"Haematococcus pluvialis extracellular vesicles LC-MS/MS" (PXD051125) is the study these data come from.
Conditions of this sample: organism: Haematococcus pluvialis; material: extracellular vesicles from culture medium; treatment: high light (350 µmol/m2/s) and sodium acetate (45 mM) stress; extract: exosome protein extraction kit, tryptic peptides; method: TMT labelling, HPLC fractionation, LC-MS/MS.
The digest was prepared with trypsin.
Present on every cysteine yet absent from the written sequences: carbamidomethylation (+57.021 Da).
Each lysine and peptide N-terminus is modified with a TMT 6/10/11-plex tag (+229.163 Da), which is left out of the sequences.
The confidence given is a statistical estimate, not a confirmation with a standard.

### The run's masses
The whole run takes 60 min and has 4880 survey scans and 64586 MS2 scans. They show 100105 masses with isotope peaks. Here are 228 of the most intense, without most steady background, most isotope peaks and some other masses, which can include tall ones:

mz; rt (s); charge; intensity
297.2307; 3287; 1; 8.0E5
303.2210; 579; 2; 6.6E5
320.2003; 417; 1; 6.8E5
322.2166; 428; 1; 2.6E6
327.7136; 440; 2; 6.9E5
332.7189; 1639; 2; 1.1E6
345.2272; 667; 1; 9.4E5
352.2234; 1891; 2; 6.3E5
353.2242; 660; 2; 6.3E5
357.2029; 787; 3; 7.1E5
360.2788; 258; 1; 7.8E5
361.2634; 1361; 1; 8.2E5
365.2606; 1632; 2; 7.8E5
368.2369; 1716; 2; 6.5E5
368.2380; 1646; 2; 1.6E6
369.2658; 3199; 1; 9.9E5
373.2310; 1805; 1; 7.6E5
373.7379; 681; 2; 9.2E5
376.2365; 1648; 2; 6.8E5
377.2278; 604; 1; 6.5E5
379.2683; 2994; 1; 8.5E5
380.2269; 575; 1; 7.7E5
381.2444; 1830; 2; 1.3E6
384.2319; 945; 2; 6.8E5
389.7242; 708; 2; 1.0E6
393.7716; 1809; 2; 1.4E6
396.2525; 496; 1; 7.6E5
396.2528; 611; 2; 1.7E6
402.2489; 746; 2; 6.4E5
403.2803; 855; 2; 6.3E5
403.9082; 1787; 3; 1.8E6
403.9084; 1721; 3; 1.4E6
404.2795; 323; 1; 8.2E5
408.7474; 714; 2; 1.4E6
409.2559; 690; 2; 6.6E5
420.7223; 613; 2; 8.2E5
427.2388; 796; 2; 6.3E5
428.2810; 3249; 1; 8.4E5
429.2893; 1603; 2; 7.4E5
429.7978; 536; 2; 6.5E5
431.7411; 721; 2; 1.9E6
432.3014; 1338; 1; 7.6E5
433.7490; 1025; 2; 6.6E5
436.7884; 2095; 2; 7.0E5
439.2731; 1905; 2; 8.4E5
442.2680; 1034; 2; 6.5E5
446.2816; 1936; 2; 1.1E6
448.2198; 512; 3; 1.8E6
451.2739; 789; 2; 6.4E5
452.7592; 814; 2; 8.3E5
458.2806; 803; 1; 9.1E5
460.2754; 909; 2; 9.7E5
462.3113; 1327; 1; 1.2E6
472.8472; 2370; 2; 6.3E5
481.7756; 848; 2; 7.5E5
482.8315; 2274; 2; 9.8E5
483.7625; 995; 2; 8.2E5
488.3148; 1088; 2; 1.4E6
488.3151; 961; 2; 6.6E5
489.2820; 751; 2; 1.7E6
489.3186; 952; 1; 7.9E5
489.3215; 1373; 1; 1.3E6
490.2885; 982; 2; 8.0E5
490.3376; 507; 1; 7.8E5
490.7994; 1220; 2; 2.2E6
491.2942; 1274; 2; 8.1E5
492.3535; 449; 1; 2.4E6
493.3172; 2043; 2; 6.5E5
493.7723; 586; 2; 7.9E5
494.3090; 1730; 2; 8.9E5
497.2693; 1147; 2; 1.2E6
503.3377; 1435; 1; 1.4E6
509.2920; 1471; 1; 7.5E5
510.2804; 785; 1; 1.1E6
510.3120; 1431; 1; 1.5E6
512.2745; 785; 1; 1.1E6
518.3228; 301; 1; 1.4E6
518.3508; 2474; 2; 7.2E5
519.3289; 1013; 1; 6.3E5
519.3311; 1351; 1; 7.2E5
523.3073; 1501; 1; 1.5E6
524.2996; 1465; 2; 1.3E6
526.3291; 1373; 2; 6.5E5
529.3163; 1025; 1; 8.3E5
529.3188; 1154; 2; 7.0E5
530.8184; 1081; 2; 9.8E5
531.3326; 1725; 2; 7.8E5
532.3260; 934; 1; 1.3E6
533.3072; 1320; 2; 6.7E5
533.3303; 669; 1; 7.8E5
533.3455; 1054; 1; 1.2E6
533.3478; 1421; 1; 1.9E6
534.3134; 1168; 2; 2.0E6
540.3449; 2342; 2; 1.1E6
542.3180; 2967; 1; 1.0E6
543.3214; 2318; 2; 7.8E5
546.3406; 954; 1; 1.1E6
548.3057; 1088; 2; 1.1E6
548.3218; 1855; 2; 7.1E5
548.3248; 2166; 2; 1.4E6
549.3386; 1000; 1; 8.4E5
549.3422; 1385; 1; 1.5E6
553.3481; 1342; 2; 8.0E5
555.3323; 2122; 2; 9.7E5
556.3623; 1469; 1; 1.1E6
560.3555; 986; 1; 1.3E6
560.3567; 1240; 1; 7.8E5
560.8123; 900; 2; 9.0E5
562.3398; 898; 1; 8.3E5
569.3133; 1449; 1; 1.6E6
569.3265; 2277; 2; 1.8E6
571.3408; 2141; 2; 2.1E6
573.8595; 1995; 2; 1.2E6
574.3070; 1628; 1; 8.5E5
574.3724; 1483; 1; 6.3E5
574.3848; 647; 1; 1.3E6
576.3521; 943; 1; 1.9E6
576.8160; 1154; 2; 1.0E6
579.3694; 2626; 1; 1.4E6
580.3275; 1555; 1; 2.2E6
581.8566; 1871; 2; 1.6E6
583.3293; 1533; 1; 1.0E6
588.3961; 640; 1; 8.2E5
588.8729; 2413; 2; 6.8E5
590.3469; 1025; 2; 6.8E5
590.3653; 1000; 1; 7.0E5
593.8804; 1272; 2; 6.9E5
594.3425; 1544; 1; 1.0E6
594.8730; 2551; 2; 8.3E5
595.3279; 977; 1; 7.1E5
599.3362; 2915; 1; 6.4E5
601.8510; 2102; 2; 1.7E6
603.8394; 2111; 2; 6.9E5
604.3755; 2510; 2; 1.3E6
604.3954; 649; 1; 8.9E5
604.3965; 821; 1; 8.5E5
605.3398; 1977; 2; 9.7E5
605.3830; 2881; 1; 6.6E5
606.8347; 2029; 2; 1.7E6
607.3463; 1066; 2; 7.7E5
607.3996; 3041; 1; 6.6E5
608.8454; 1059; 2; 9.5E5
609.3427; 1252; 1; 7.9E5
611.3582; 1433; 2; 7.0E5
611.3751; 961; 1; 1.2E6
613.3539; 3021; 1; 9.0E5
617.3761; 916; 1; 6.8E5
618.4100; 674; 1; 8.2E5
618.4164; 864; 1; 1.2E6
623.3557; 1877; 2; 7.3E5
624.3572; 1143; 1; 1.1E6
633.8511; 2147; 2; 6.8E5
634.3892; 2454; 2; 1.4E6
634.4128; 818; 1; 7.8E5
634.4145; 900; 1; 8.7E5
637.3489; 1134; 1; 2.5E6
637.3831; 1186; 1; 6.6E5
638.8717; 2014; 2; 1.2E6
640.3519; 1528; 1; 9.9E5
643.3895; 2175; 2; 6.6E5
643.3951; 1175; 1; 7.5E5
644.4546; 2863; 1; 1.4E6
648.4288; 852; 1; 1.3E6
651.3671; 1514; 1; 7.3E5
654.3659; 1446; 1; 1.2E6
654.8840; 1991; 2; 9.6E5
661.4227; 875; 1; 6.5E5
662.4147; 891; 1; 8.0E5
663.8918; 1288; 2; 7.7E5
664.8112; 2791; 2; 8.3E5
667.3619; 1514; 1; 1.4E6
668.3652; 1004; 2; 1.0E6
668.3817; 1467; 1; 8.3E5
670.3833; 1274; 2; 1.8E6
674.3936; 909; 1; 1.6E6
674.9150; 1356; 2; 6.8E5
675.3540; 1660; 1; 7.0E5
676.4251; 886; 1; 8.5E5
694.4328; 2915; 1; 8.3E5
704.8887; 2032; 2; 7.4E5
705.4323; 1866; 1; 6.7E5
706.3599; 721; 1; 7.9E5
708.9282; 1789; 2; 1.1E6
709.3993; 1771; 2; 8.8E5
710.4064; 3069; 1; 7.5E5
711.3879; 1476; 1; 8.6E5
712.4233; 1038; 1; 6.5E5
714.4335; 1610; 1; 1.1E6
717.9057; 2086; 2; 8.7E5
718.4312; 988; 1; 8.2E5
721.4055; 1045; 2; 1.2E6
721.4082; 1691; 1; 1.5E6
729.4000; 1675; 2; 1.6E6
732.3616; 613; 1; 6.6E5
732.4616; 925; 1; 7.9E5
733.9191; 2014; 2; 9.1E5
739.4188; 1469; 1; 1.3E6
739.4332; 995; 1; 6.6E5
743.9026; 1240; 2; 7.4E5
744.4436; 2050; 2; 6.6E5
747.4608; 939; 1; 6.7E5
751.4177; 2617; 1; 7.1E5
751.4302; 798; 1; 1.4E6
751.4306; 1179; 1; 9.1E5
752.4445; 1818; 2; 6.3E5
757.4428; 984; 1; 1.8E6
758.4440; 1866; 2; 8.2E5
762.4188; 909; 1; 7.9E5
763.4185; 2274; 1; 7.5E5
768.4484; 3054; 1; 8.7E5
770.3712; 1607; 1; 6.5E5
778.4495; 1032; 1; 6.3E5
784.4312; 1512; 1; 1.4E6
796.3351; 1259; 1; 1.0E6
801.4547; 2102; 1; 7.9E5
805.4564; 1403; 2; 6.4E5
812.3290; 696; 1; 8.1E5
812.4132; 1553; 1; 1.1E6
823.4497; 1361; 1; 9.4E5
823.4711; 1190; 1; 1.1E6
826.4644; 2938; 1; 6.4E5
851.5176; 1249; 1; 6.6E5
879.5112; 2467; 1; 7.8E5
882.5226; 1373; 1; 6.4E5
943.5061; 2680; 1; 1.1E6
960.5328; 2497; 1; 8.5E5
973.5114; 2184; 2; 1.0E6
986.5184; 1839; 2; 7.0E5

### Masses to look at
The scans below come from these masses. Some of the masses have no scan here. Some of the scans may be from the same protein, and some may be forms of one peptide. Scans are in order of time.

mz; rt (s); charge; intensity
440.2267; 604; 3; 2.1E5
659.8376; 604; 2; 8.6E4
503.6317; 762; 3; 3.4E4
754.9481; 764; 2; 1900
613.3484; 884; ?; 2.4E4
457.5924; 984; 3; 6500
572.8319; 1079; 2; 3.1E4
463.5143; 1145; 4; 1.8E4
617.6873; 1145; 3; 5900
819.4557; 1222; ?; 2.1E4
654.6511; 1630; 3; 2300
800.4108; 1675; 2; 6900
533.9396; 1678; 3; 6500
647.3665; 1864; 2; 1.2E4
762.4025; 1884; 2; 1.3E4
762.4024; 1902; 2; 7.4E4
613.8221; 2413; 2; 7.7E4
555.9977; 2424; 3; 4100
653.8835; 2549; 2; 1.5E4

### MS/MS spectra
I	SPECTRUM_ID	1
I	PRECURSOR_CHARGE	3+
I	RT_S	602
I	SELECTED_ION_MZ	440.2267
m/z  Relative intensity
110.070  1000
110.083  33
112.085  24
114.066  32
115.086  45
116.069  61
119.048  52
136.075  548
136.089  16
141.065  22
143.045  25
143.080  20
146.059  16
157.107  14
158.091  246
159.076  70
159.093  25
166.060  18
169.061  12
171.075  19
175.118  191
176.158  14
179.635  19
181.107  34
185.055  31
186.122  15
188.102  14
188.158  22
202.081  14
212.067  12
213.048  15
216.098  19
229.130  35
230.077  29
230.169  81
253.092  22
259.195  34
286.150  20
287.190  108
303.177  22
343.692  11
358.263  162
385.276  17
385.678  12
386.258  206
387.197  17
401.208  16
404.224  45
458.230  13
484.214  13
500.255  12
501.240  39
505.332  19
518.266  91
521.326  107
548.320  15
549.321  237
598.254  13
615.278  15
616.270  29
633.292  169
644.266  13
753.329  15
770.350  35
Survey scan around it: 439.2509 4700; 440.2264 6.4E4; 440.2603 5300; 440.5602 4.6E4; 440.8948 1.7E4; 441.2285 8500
Ions assigned:
175.118 → y1
303.177 → y3
404.224 → y4
518.266 → y5
633.292 → y6
770.350 → y7
385.678 → y7++
287.190 → b1
386.258 → b2
549.321 → b3
343.692 → b4++
401.208 → b5++
458.230 → b6++
157.107 → y1-H2O
158.091 → y1-NH3
229.130 → y2-NH3
286.150 → y3-NH3
387.197 → y4-NH3
500.255 → y5-H2O
501.240 → y5-NH3
615.278 → y6-H2O
616.270 → y6-NH3
753.329 → y7-NH3
259.195 → a1
358.263 → a2
521.326 → a3
141.065 → int. TG-H2O
159.076 → int. TG
188.102 → int. NT-CO
202.081 → int. DN-CO
216.098 → int. NT
230.077 → int. DN
253.092 → int. HD
110.070 → immonium H
112.085 → immonium R-NH3
136.075 → immonium Y
230.169 → intact tag
159.093 → y1-NH3 M+1
Peptide matches:
- GVYHDNTGAR, 99%

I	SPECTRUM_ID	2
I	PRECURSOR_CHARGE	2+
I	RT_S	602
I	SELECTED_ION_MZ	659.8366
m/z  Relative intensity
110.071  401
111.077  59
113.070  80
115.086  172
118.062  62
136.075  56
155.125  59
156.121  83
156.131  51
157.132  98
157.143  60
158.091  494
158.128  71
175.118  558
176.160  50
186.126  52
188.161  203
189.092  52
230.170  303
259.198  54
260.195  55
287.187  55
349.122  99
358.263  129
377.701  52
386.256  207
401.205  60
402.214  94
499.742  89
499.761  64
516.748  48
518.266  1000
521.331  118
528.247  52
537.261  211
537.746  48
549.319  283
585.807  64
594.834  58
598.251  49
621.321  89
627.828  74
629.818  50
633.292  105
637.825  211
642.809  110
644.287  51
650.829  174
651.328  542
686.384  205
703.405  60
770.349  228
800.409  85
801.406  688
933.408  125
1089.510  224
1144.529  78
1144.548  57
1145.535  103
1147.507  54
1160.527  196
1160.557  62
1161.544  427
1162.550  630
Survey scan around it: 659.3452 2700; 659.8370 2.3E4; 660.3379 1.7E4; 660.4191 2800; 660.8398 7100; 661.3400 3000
The same neutral mass as scan 1, at another charge and at about the same time. The peaks in common include scan 1's b1, b2, b3, b5++, y1, y5, y6 and y7.
Ions assigned:
175.118 → y1
518.266 → y5
633.292 → y6
770.349 → y7
933.408 → y8
516.748 → y9++
287.187 → b1
386.256 → b2
549.319 → b3
686.384 → b4
801.406 → b5
401.205 → b5++
537.261 → b8++
1144.548 → b9
158.091 → y1-NH3
499.742 → b7-H2O++
528.247 → b8-H2O++
259.198 → a1
358.263 → a2
521.331 → a3
650.829 → p-H2O++
651.328 → p-NH3++
110.071 → immonium H
136.075 → immonium Y
230.170 → intact tag
Peptide matches:
- GVYHDNTGAR, 99%

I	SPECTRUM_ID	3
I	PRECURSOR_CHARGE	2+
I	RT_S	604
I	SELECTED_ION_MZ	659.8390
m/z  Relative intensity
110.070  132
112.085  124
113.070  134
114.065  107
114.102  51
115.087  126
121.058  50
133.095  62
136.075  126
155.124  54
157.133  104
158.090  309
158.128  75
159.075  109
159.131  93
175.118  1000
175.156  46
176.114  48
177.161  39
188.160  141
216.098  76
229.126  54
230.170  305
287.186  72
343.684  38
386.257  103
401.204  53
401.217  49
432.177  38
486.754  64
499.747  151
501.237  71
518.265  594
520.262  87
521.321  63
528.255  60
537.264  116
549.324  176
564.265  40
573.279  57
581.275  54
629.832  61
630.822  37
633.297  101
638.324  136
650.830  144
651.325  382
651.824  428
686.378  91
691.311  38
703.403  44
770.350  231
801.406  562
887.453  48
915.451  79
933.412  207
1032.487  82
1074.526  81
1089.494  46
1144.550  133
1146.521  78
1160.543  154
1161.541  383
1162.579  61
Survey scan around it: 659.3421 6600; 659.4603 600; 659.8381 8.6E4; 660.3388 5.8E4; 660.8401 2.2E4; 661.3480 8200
Same precursor as scan 2 and at about the same time. Recurring here: that scan's b5++, b8++, b9, y1, y5, y6, y7 and y8.
Ions assigned:
175.118 → y1
518.265 → y5
633.297 → y6
770.350 → y7
933.412 → y8
1032.487 → y9
287.186 → b1
386.257 → b2
549.324 → b3
686.378 → b4
801.406 → b5
401.204 → b5++
915.451 → b6
537.264 → b8++
1144.550 → b9
158.090 → y1-NH3
229.126 → y2-NH3
501.237 → y5-NH3
499.747 → b7-H2O++
528.255 → b8-H2O++
564.265 → b9-NH3++
521.321 → a3
887.453 → a6
650.830 → p-H2O++
651.325 → p-NH3++
159.075 → int. TG
216.098 → int. NT
110.070 → immonium H
112.085 → immonium R-NH3
136.075 → immonium Y
230.170 → intact tag
651.824 → p-NH3++ M+1
Peptide matches:
- GVYHDNTGAR, 99%

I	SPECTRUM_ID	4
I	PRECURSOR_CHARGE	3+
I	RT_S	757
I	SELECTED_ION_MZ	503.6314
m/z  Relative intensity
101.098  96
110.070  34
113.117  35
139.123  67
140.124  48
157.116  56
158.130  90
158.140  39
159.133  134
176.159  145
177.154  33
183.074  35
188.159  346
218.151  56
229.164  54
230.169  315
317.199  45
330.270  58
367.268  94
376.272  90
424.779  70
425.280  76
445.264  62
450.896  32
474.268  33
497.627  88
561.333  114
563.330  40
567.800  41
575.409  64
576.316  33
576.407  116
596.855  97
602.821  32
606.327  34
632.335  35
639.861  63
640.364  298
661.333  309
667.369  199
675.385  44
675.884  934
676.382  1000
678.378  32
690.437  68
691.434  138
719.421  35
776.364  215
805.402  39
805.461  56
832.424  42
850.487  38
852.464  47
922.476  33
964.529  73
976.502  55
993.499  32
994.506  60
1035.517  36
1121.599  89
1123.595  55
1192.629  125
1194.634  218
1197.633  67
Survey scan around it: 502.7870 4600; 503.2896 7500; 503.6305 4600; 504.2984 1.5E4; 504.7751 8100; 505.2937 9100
Ions assigned:
376.272 → y1
367.268 → y2++
424.779 → y3++
561.333 → y6++
596.855 → y7++
317.199 → b1
445.264 → b3
661.333 → b5
776.364 → b6
497.627 → p-H2O+++
230.169 → intact tag
425.280 → y3++ M+1
Peptide matches:
- SAGTDDKK, 99%

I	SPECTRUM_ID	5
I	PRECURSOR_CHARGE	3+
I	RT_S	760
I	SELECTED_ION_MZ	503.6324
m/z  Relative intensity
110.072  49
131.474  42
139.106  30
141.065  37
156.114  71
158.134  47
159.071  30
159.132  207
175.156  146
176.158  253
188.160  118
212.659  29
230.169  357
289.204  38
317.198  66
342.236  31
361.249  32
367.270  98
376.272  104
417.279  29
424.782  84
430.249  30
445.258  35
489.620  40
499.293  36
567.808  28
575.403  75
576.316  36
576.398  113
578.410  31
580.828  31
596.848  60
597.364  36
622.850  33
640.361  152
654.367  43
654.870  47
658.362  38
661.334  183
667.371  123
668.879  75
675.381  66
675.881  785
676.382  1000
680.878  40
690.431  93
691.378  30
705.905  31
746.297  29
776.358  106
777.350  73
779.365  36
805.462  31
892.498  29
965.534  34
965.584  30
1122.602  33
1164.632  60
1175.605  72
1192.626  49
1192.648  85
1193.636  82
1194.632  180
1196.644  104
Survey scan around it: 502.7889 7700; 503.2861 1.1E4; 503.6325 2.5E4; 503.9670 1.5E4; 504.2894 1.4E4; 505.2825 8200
The same precursor as scan 4 and at about the same time. Shared peaks include that scan's b1, b3, b5, b6, y1, y2++, y3++ and y7++.
Ions assigned:
376.272 → y1
367.270 → y2++
424.782 → y3++
596.848 → y7++
317.198 → b1
445.258 → b3
661.334 → b5
776.358 → b6
289.204 → a1
230.169 → intact tag
Peptide matches:
- SAGTDDKK, 90%

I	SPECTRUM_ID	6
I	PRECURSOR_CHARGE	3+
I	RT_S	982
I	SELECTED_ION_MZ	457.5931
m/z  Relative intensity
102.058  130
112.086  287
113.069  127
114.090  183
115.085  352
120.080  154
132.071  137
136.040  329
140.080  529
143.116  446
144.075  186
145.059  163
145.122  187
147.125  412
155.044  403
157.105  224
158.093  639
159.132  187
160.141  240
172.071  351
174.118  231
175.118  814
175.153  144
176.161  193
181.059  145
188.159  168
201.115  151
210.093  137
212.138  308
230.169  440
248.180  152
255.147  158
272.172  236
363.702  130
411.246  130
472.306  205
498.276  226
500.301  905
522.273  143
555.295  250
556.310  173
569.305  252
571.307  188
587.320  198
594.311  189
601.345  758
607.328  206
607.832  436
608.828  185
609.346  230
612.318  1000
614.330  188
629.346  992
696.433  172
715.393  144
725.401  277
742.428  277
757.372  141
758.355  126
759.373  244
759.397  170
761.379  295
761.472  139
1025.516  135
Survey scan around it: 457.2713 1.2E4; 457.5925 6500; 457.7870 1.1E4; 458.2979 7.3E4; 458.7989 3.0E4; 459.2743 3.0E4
Ions assigned:
175.118 → y1
272.172 → y2
500.301 → b3
629.346 → b4
742.428 → b5
158.093 → y1-NH3
255.147 → y2-NH3
411.246 → y3-NH3
498.276 → y4-NH3
555.295 → y5-NH3
1025.516 → y10-NH3
612.318 → b4-NH3
725.401 → b5-NH3
472.306 → a3
601.345 → a4
112.086 → immonium R-NH3
230.169 → intact tag
Peptide matches:
- VGNELGGSRPR, 99%

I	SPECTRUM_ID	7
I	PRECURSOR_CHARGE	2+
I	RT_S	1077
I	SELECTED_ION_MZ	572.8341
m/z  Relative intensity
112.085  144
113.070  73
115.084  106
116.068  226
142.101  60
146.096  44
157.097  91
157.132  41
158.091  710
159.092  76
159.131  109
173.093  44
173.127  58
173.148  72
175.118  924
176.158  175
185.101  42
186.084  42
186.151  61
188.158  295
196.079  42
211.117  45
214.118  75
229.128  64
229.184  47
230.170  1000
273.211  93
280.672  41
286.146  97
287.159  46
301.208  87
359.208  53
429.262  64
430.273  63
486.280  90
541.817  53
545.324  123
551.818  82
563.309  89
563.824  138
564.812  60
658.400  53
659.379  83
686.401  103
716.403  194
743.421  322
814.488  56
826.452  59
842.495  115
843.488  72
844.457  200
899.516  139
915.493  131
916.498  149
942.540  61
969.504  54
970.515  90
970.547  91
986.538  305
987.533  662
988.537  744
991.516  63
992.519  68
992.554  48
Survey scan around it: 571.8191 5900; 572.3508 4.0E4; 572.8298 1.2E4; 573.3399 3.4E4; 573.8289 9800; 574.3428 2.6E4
Ions assigned:
175.118 → y1
659.379 → y7
716.403 → y8
844.457 → y9
301.208 → b1
429.262 → b2
486.280 → b3
686.401 → b5
743.421 → b6
842.495 → b7
899.516 → b8
970.547 → b9
158.091 → y1-NH3
229.128 → y2-NH3
286.146 → y3-NH3
826.452 → y9-H2O
273.211 → a1
563.824 → p-H2O++
214.118 → int. GVG
112.085 → immonium R-NH3
230.170 → intact tag
Peptide matches:
- AQGSLGVGAR, 99%

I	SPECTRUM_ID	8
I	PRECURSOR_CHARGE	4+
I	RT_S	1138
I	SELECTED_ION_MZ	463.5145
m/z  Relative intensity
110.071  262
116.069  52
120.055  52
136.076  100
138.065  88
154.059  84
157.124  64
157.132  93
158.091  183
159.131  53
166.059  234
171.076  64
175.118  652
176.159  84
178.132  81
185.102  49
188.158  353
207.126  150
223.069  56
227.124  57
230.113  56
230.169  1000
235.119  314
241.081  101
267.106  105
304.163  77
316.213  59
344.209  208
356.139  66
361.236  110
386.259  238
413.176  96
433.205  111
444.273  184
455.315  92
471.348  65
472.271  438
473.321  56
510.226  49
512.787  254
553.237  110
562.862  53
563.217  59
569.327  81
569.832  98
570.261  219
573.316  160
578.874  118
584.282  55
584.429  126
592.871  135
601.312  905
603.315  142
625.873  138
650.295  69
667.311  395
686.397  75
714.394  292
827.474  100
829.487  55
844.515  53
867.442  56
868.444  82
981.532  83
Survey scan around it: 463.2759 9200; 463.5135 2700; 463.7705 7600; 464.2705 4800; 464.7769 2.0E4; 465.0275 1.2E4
Ions assigned:
175.118 → y1
304.163 → y2
433.205 → y3
570.261 → y4
667.311 → y5
512.787 → y6++
569.327 → y7++
625.873 → y8++
344.209 → b1
472.271 → b2
601.312 → b3
714.394 → b4
827.474 → b5
592.871 → b6++
158.091 → y1-NH3
553.237 → y4-NH3
650.295 → y5-NH3
584.282 → b3-NH3
316.213 → a1
444.273 → a2
573.316 → a3
686.397 → a4
235.119 → int. PH
267.106 → int. HE
455.315 → int. KP
471.348 → int. LK
584.429 → int. LLK
110.071 → immonium H
230.169 → intact tag
569.832 → y7++ M+1
Peptide matches:
- NQELLKPHEER, 99%

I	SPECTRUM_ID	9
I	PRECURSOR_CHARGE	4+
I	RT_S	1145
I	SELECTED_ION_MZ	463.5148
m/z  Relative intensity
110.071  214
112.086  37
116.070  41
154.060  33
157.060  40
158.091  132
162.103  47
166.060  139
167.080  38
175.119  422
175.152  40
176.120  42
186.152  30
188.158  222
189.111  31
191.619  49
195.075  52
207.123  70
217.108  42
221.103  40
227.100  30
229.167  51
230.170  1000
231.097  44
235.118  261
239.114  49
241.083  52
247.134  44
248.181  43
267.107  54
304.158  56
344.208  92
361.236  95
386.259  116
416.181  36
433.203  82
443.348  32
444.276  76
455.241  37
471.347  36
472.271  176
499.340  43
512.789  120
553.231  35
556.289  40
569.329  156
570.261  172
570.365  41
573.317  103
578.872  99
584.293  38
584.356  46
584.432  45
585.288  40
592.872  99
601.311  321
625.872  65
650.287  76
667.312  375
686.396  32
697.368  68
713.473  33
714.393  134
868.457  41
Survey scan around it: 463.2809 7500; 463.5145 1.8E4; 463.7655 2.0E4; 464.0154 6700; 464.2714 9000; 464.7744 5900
The same precursor as scan 8 and at about the same time. Shared peaks include scan 8's y1, y2, y3, y4, y5, y6++, y7++ and y8++.
Ions assigned:
175.119 → y1
304.158 → y2
433.203 → y3
217.108 → y3++
570.261 → y4
667.312 → y5
512.789 → y6++
569.329 → y7++
625.872 → y8++
344.208 → b1
472.271 → b2
601.311 → b3
714.393 → b4
592.872 → b6++
158.091 → y1-NH3
416.181 → y3-NH3
553.231 → y4-NH3
650.287 → y5-NH3
455.241 → b2-NH3
584.293 → b3-NH3
697.368 → b4-NH3
584.356 → b6-NH3++
444.276 → a2
573.317 → a3
686.396 → a4
207.123 → int. PH-CO
235.118 → int. PH
239.114 → int. HE-CO
267.107 → int. HE
471.347 → int. LK
584.432 → int. LLK
713.473 → int. ELLK
110.071 → immonium H
112.086 → immonium R-NH3
230.170 → intact tag
176.120 → y1 M+1
Peptide matches:
- NQELLKPHEER, 99%

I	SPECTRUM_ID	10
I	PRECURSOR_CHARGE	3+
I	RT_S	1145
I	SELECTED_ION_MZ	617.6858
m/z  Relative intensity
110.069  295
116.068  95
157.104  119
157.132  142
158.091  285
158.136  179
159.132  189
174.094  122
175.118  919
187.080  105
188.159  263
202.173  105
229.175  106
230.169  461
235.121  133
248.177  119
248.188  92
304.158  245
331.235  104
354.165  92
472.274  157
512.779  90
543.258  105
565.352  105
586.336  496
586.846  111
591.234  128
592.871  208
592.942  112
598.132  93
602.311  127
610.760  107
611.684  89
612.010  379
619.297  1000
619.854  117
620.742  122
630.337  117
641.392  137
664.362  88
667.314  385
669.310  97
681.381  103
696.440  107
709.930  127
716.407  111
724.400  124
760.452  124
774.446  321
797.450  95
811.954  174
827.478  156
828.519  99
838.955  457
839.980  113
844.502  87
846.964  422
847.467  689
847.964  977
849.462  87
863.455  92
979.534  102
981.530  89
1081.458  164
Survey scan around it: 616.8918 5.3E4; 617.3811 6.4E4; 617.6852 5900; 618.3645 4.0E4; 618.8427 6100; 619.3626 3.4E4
Same neutral mass as scan 9, at another charge and at about the same time. The peaks in common include that scan's b2, b6++, y1, y2 and y5.
Ions assigned:
175.118 → y1
304.158 → y2
667.314 → y5
472.274 → b2
827.478 → b5
592.871 → b6++
641.392 → b7++
709.930 → b8++
774.446 → b9++
158.091 → y1-NH3
681.381 → y9-H2O++
611.684 → p-H2O+++
612.010 → p-NH3+++
110.069 → immonium H
230.169 → intact tag
Peptide matches:
- NQELLKPHEER, 99%

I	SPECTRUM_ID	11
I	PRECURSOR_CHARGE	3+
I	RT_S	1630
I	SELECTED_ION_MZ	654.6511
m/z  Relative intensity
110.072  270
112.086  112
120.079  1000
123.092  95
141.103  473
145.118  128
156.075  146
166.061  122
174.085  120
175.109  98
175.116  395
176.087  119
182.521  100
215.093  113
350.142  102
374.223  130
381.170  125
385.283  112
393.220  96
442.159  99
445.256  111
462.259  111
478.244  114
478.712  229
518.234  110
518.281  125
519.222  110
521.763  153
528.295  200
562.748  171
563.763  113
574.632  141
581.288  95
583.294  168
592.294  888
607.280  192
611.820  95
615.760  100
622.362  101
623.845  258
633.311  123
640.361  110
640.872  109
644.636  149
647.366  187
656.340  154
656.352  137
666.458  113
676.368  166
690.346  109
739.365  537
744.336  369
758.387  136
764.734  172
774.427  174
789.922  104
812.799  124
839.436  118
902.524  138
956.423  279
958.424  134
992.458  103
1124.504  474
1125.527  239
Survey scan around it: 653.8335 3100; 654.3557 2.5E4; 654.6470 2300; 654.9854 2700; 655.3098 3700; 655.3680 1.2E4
Ions assigned:
175.116 → y1
607.280 → y5
744.336 → y6
956.423 → y8
478.712 → y8++
1124.504 → y10
562.748 → y10++
445.256 → b3
592.294 → b4
739.365 → b5
528.295 → b4-CH4SO
774.427 → b6-CH4SO
633.311 → p-CH4SO+++
350.142 → int. PDH
518.234 → int. PAPDH
110.072 → immonium H
112.086 → immonium R-NH3
120.079 → immonium F
Peptide matches:
- SAGM(ox)FVPAPDHPDYGR, 99%

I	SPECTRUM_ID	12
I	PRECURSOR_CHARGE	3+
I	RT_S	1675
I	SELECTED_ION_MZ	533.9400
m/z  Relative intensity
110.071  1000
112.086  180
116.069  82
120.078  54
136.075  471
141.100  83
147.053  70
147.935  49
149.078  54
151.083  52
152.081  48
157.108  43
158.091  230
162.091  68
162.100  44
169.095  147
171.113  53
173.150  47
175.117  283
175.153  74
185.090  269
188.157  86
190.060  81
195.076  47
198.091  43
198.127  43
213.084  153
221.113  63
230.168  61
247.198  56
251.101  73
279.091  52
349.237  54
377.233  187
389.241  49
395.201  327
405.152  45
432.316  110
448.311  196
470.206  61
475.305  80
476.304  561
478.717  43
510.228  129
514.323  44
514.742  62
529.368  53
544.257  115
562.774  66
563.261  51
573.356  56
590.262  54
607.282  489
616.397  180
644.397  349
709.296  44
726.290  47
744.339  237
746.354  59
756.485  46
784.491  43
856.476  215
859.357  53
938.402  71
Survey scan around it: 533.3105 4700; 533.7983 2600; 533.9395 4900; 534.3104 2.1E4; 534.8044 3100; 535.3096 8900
Relative to scan 11, this peptide measures about 362.13 Da lighter. The peaks in common include that scan's y1, y5, y6 and y8++. Moved by the same mass: scan 11's b5 to 377.233 (b1 here).
Ions assigned:
175.117 → y1
395.201 → y3
510.228 → y4
607.282 → y5
744.339 → y6
859.357 → y7
478.717 → y8++
377.233 → b1
476.304 → b2
573.356 → b3
644.397 → b4
856.476 → b6
157.108 → y1-H2O
158.091 → y1-NH3
590.262 → y5-NH3
938.402 → y8-H2O
470.206 → y8-NH3++
349.237 → a1
448.311 → a2
616.397 → a4
141.100 → int. PA-CO
169.095 → int. PA
185.090 → int. PD-CO
213.084 → int. PD
110.071 → immonium H
112.086 → immonium R-NH3
120.078 → immonium F
136.075 → immonium Y
230.168 → intact tag
Peptide matches:
- FVPAPDHPDYGR, 99%

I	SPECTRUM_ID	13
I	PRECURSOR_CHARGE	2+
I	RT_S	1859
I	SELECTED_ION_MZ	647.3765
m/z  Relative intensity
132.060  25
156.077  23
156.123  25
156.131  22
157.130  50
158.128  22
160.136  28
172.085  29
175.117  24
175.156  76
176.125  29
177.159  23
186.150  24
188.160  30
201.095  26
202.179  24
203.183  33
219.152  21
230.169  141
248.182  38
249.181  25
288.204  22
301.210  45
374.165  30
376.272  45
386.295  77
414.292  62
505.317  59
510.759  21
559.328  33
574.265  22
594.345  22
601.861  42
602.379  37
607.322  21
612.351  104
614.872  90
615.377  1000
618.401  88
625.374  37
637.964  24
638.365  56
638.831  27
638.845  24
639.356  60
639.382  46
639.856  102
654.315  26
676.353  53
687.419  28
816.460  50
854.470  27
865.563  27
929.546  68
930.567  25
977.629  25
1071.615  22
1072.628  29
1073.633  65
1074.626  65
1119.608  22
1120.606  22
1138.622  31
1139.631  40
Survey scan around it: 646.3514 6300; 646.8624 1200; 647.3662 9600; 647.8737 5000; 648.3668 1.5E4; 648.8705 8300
Ions assigned: no ion series assigned
Peptide matches: unidentified

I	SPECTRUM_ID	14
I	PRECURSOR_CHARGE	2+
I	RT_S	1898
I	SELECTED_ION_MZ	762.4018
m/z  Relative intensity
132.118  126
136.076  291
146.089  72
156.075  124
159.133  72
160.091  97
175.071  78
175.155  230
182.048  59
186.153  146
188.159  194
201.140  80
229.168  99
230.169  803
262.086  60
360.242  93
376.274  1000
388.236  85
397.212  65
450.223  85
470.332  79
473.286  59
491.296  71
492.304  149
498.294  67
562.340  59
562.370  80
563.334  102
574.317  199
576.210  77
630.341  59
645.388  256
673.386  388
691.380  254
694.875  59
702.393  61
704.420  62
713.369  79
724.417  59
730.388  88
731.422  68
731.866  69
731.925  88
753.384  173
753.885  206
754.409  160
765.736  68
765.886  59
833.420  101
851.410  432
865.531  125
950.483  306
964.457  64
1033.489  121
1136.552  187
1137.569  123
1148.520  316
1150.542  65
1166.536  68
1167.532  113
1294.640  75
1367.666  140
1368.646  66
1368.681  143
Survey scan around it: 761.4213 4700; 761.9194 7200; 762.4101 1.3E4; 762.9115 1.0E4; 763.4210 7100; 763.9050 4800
Ions assigned:
376.274 → y1
491.296 → y2
562.340 → y3
691.380 → y4
851.410 → y5
950.483 → y6
1136.552 → y7
388.236 → b2
574.317 → b3
673.386 → b4
833.420 → b5
1033.489 → b7
1148.520 → b8
473.286 → y2-H2O
360.242 → a2
645.388 → a4
753.384 → p-H2O++
753.885 → p-NH3++
230.169 → intact tag
Peptide matches:
- GTWVCEADK, 99%

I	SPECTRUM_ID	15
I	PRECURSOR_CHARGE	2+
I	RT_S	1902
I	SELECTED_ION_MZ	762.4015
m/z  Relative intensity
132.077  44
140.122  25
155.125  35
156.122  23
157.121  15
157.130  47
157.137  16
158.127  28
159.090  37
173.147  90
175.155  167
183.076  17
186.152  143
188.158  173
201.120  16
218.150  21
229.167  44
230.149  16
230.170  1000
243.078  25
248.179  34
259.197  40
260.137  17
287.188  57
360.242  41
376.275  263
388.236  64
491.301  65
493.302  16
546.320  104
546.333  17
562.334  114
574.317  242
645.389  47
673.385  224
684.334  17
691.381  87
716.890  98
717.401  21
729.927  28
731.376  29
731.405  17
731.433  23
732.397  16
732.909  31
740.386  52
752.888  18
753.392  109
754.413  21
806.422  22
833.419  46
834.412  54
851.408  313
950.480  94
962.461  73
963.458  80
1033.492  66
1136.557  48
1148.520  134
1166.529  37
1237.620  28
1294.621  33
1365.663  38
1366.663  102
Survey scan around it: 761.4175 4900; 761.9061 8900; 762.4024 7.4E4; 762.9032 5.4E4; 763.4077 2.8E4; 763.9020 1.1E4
Same precursor as scan 14 and at about the same time. Shared peaks include scan 14's b8, y1, y2, y3, y4, y5, y6 and y7.
Ions assigned:
376.275 → y1
491.301 → y2
562.334 → y3
691.381 → y4
851.408 → y5
950.480 → y6
1136.557 → y7
287.188 → b1
388.236 → b2
574.317 → b3
673.385 → b4
833.419 → b5
962.461 → b6
1033.492 → b7
1148.520 → b8
259.197 → a1
360.242 → a2
546.320 → a3
645.389 → a4
753.392 → p-H2O++
159.090 → immonium W
230.170 → intact tag
963.458 → b6 M+1
Peptide matches:
- GTWVCEADK, 99%

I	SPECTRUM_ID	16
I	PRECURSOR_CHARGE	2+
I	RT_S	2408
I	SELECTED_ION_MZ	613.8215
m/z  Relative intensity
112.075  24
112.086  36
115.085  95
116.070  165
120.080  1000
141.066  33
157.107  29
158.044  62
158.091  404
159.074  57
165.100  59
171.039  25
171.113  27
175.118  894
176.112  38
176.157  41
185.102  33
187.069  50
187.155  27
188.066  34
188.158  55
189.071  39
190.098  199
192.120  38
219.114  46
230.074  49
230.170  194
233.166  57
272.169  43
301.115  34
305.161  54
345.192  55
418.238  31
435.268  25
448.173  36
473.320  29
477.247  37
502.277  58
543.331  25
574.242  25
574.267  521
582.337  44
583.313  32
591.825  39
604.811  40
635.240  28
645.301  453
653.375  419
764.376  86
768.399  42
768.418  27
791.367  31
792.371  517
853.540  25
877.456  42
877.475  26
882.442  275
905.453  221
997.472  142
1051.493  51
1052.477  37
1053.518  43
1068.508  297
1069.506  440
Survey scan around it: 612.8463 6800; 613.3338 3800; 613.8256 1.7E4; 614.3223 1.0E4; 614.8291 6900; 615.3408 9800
Ions assigned:
175.118 → y1
435.268 → y3
582.337 → y4
653.375 → y5
768.399 → y6
882.442 → y7
345.192 → b1
574.267 → b3
645.301 → b4
792.371 → b5
905.453 → b6
157.107 → y1-H2O
158.091 → y1-NH3
305.161 → y2-NH3
418.238 → y3-NH3
764.376 → a5
877.456 → a6
604.811 → p-H2O++
159.074 → int. DA-CO
187.069 → int. DA
219.114 → int. AF
230.074 → int. ND
301.115 → int. NDA
112.086 → immonium R-NH3
120.080 → immonium F
230.170 → intact tag
Peptide matches:
- DNDAFIFR, 99%

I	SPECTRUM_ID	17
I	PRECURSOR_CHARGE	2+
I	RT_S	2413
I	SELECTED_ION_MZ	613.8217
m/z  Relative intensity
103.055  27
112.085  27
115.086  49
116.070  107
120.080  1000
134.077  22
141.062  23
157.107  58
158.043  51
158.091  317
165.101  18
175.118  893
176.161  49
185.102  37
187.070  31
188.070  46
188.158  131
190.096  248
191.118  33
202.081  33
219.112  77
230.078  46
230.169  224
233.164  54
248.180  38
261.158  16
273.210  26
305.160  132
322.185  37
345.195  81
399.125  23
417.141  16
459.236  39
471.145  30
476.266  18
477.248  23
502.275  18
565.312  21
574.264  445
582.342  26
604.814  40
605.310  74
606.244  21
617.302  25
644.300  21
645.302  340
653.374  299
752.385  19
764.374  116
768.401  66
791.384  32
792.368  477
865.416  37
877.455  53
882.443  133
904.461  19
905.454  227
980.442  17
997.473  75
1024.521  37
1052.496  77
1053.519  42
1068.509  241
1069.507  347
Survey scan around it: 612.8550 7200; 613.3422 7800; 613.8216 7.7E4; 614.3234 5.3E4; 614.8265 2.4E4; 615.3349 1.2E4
Same precursor as scan 16 and at about the same time. Recurring here: scan 16's b4, b5, b6, y1, y4, y5, y6 and y7.
Ions assigned:
175.118 → y1
322.185 → y2
582.342 → y4
653.374 → y5
768.401 → y6
882.443 → y7
345.195 → b1
459.236 → b2
574.264 → b3
645.302 → b4
792.368 → b5
905.454 → b6
157.107 → y1-H2O
158.091 → y1-NH3
305.160 → y2-NH3
565.312 → y4-NH3
865.416 → y7-NH3
617.302 → a4
764.374 → a5
877.455 → a6
604.814 → p-H2O++
605.310 → p-NH3++
187.070 → int. DA
191.118 → int. AF-CO
219.112 → int. AF
233.164 → int. FI-CO
261.158 → int. FI
112.085 → immonium R-NH3
120.080 → immonium F
230.169 → intact tag
Peptide matches:
- DNDAFIFR, 99%

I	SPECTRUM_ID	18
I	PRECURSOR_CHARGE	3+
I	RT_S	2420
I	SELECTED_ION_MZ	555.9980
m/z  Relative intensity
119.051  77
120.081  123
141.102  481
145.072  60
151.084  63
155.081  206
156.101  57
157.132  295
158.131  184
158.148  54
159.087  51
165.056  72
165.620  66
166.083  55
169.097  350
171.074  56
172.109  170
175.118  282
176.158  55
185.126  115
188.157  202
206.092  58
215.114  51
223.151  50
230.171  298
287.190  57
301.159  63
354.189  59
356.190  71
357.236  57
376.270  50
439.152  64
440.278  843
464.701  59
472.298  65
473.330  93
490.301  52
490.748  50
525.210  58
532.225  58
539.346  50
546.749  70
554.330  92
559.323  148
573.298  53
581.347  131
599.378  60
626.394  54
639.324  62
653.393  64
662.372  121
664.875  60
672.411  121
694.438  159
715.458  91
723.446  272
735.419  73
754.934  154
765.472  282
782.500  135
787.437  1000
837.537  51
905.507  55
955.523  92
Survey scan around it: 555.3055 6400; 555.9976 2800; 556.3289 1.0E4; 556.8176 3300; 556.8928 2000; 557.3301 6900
Ions assigned:
175.118 → y1
782.500 → y7
440.278 → y8++
554.330 → y10++
662.372 → y12++
472.298 → b2
559.323 → b3
672.411 → b4
787.437 → b5
955.523 → b7
215.114 → y2-NH3
581.347 → y5-NH3
694.438 → y6-NH3
765.472 → y7-NH3
141.102 → int. PA-CO
155.081 → int. PG
157.132 → int. AL-CO
169.097 → int. PA
185.126 → int. AL
230.171 → intact tag
Peptide matches:
- IESLDPALIRPGR, 99%

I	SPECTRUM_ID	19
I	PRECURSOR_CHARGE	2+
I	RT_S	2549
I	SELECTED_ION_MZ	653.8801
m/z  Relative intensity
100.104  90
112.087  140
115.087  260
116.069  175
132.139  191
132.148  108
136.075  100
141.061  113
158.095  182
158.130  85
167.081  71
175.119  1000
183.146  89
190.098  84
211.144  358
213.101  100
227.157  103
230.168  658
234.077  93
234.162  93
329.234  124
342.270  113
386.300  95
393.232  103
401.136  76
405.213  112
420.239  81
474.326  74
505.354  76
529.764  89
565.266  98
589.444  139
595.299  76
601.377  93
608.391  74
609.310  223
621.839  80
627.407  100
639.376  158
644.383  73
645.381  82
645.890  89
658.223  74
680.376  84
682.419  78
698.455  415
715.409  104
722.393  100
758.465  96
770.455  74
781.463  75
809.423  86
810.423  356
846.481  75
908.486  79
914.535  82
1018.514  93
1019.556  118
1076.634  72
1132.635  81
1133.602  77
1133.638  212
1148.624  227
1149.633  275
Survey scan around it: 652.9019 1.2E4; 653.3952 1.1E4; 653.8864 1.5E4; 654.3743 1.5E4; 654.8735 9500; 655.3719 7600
Ions assigned:
175.119 → y1
698.455 → y6
914.535 → y8
393.232 → b1
609.310 → b3
722.393 → b4
809.423 → b5
1019.556 → b7
1132.635 → b8
158.095 → y1-NH3
112.087 → immonium R-NH3
136.075 → immonium Y
230.168 → intact tag
Peptide matches:
- YTDISPLLR, 65%

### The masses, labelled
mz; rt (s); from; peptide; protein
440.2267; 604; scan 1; GVYHDNTGAR; Putative Co-chaperone protein hscB like protein (A0A699ZBL7)
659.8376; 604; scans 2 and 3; GVYHDNTGAR; Putative Co-chaperone protein hscB like protein (A0A699ZBL7)
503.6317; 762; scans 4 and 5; SAGTDDKK; Putative Co-chaperone protein hscB like protein (A0A699ZBL7)
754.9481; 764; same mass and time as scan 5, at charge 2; SAGTDDKK; Putative Co-chaperone protein hscB like protein (A0A699ZBL7)
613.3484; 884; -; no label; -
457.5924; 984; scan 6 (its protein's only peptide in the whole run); VGNELGGSRPR; Protein DETOXIFICATION (A0A699Z3T1) (rests on one peptide)
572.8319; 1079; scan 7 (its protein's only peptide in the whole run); AQGSLGVGAR; CCHC-type domain-containing protein (A0A699ZKY9) (rests on one peptide)
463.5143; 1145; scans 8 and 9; NQELLKPHEER; 26S proteasome regulatory subunit (A0A699YRE4)
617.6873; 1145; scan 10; NQELLKPHEER; 26S proteasome regulatory subunit (A0A699YRE4)
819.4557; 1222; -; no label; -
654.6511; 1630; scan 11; SAGM(ox)FVPAPDHPDYGR; Putative Co-chaperone protein hscB like protein (A0A699ZBL7)
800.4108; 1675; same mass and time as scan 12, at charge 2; FVPAPDHPDYGR; Putative Co-chaperone protein hscB like protein (A0A699ZBL7)
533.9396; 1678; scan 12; FVPAPDHPDYGR; Putative Co-chaperone protein hscB like protein (A0A699ZBL7)
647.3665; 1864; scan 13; no label; -
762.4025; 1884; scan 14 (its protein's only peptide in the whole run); GTWVCEADK; Uncharacterized protein (A0A6A0A710) (rests on one peptide)
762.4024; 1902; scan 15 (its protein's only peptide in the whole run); GTWVCEADK; Uncharacterized protein (A0A6A0A710) (rests on one peptide)
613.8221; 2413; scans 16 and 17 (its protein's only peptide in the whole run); DNDAFIFR; N-acetyltransferase domain-containing protein (A0A699ZED5) (rests on one peptide)
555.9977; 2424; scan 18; IESLDPALIRPGR; 26S proteasome regulatory subunit (A0A699YRE4)
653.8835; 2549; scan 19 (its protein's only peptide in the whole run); YTDISPLLR (uncertain); Iron-sulfur cluster assembly protein (A0A699YKD0), if the peptide is right (rests on one peptide)

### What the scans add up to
- Scans 1, 2, 3, 4, 5, 11 and 12: 4 peptides of Putative Co-chaperone protein hscB like protein (HaLaN_13109, A0A699ZBL7, Haematococcus lacustris). These scans cover residues 282-289, 366-375 and 390-405 of its 420 residues.
- Scans 8, 9, 10 and 18: 2 peptides of 26S proteasome regulatory subunit (HaLaN_04486, A0A699YRE4, Haematococcus lacustris). These scans cover residues 99-109 and 352-364 of its 426 residues.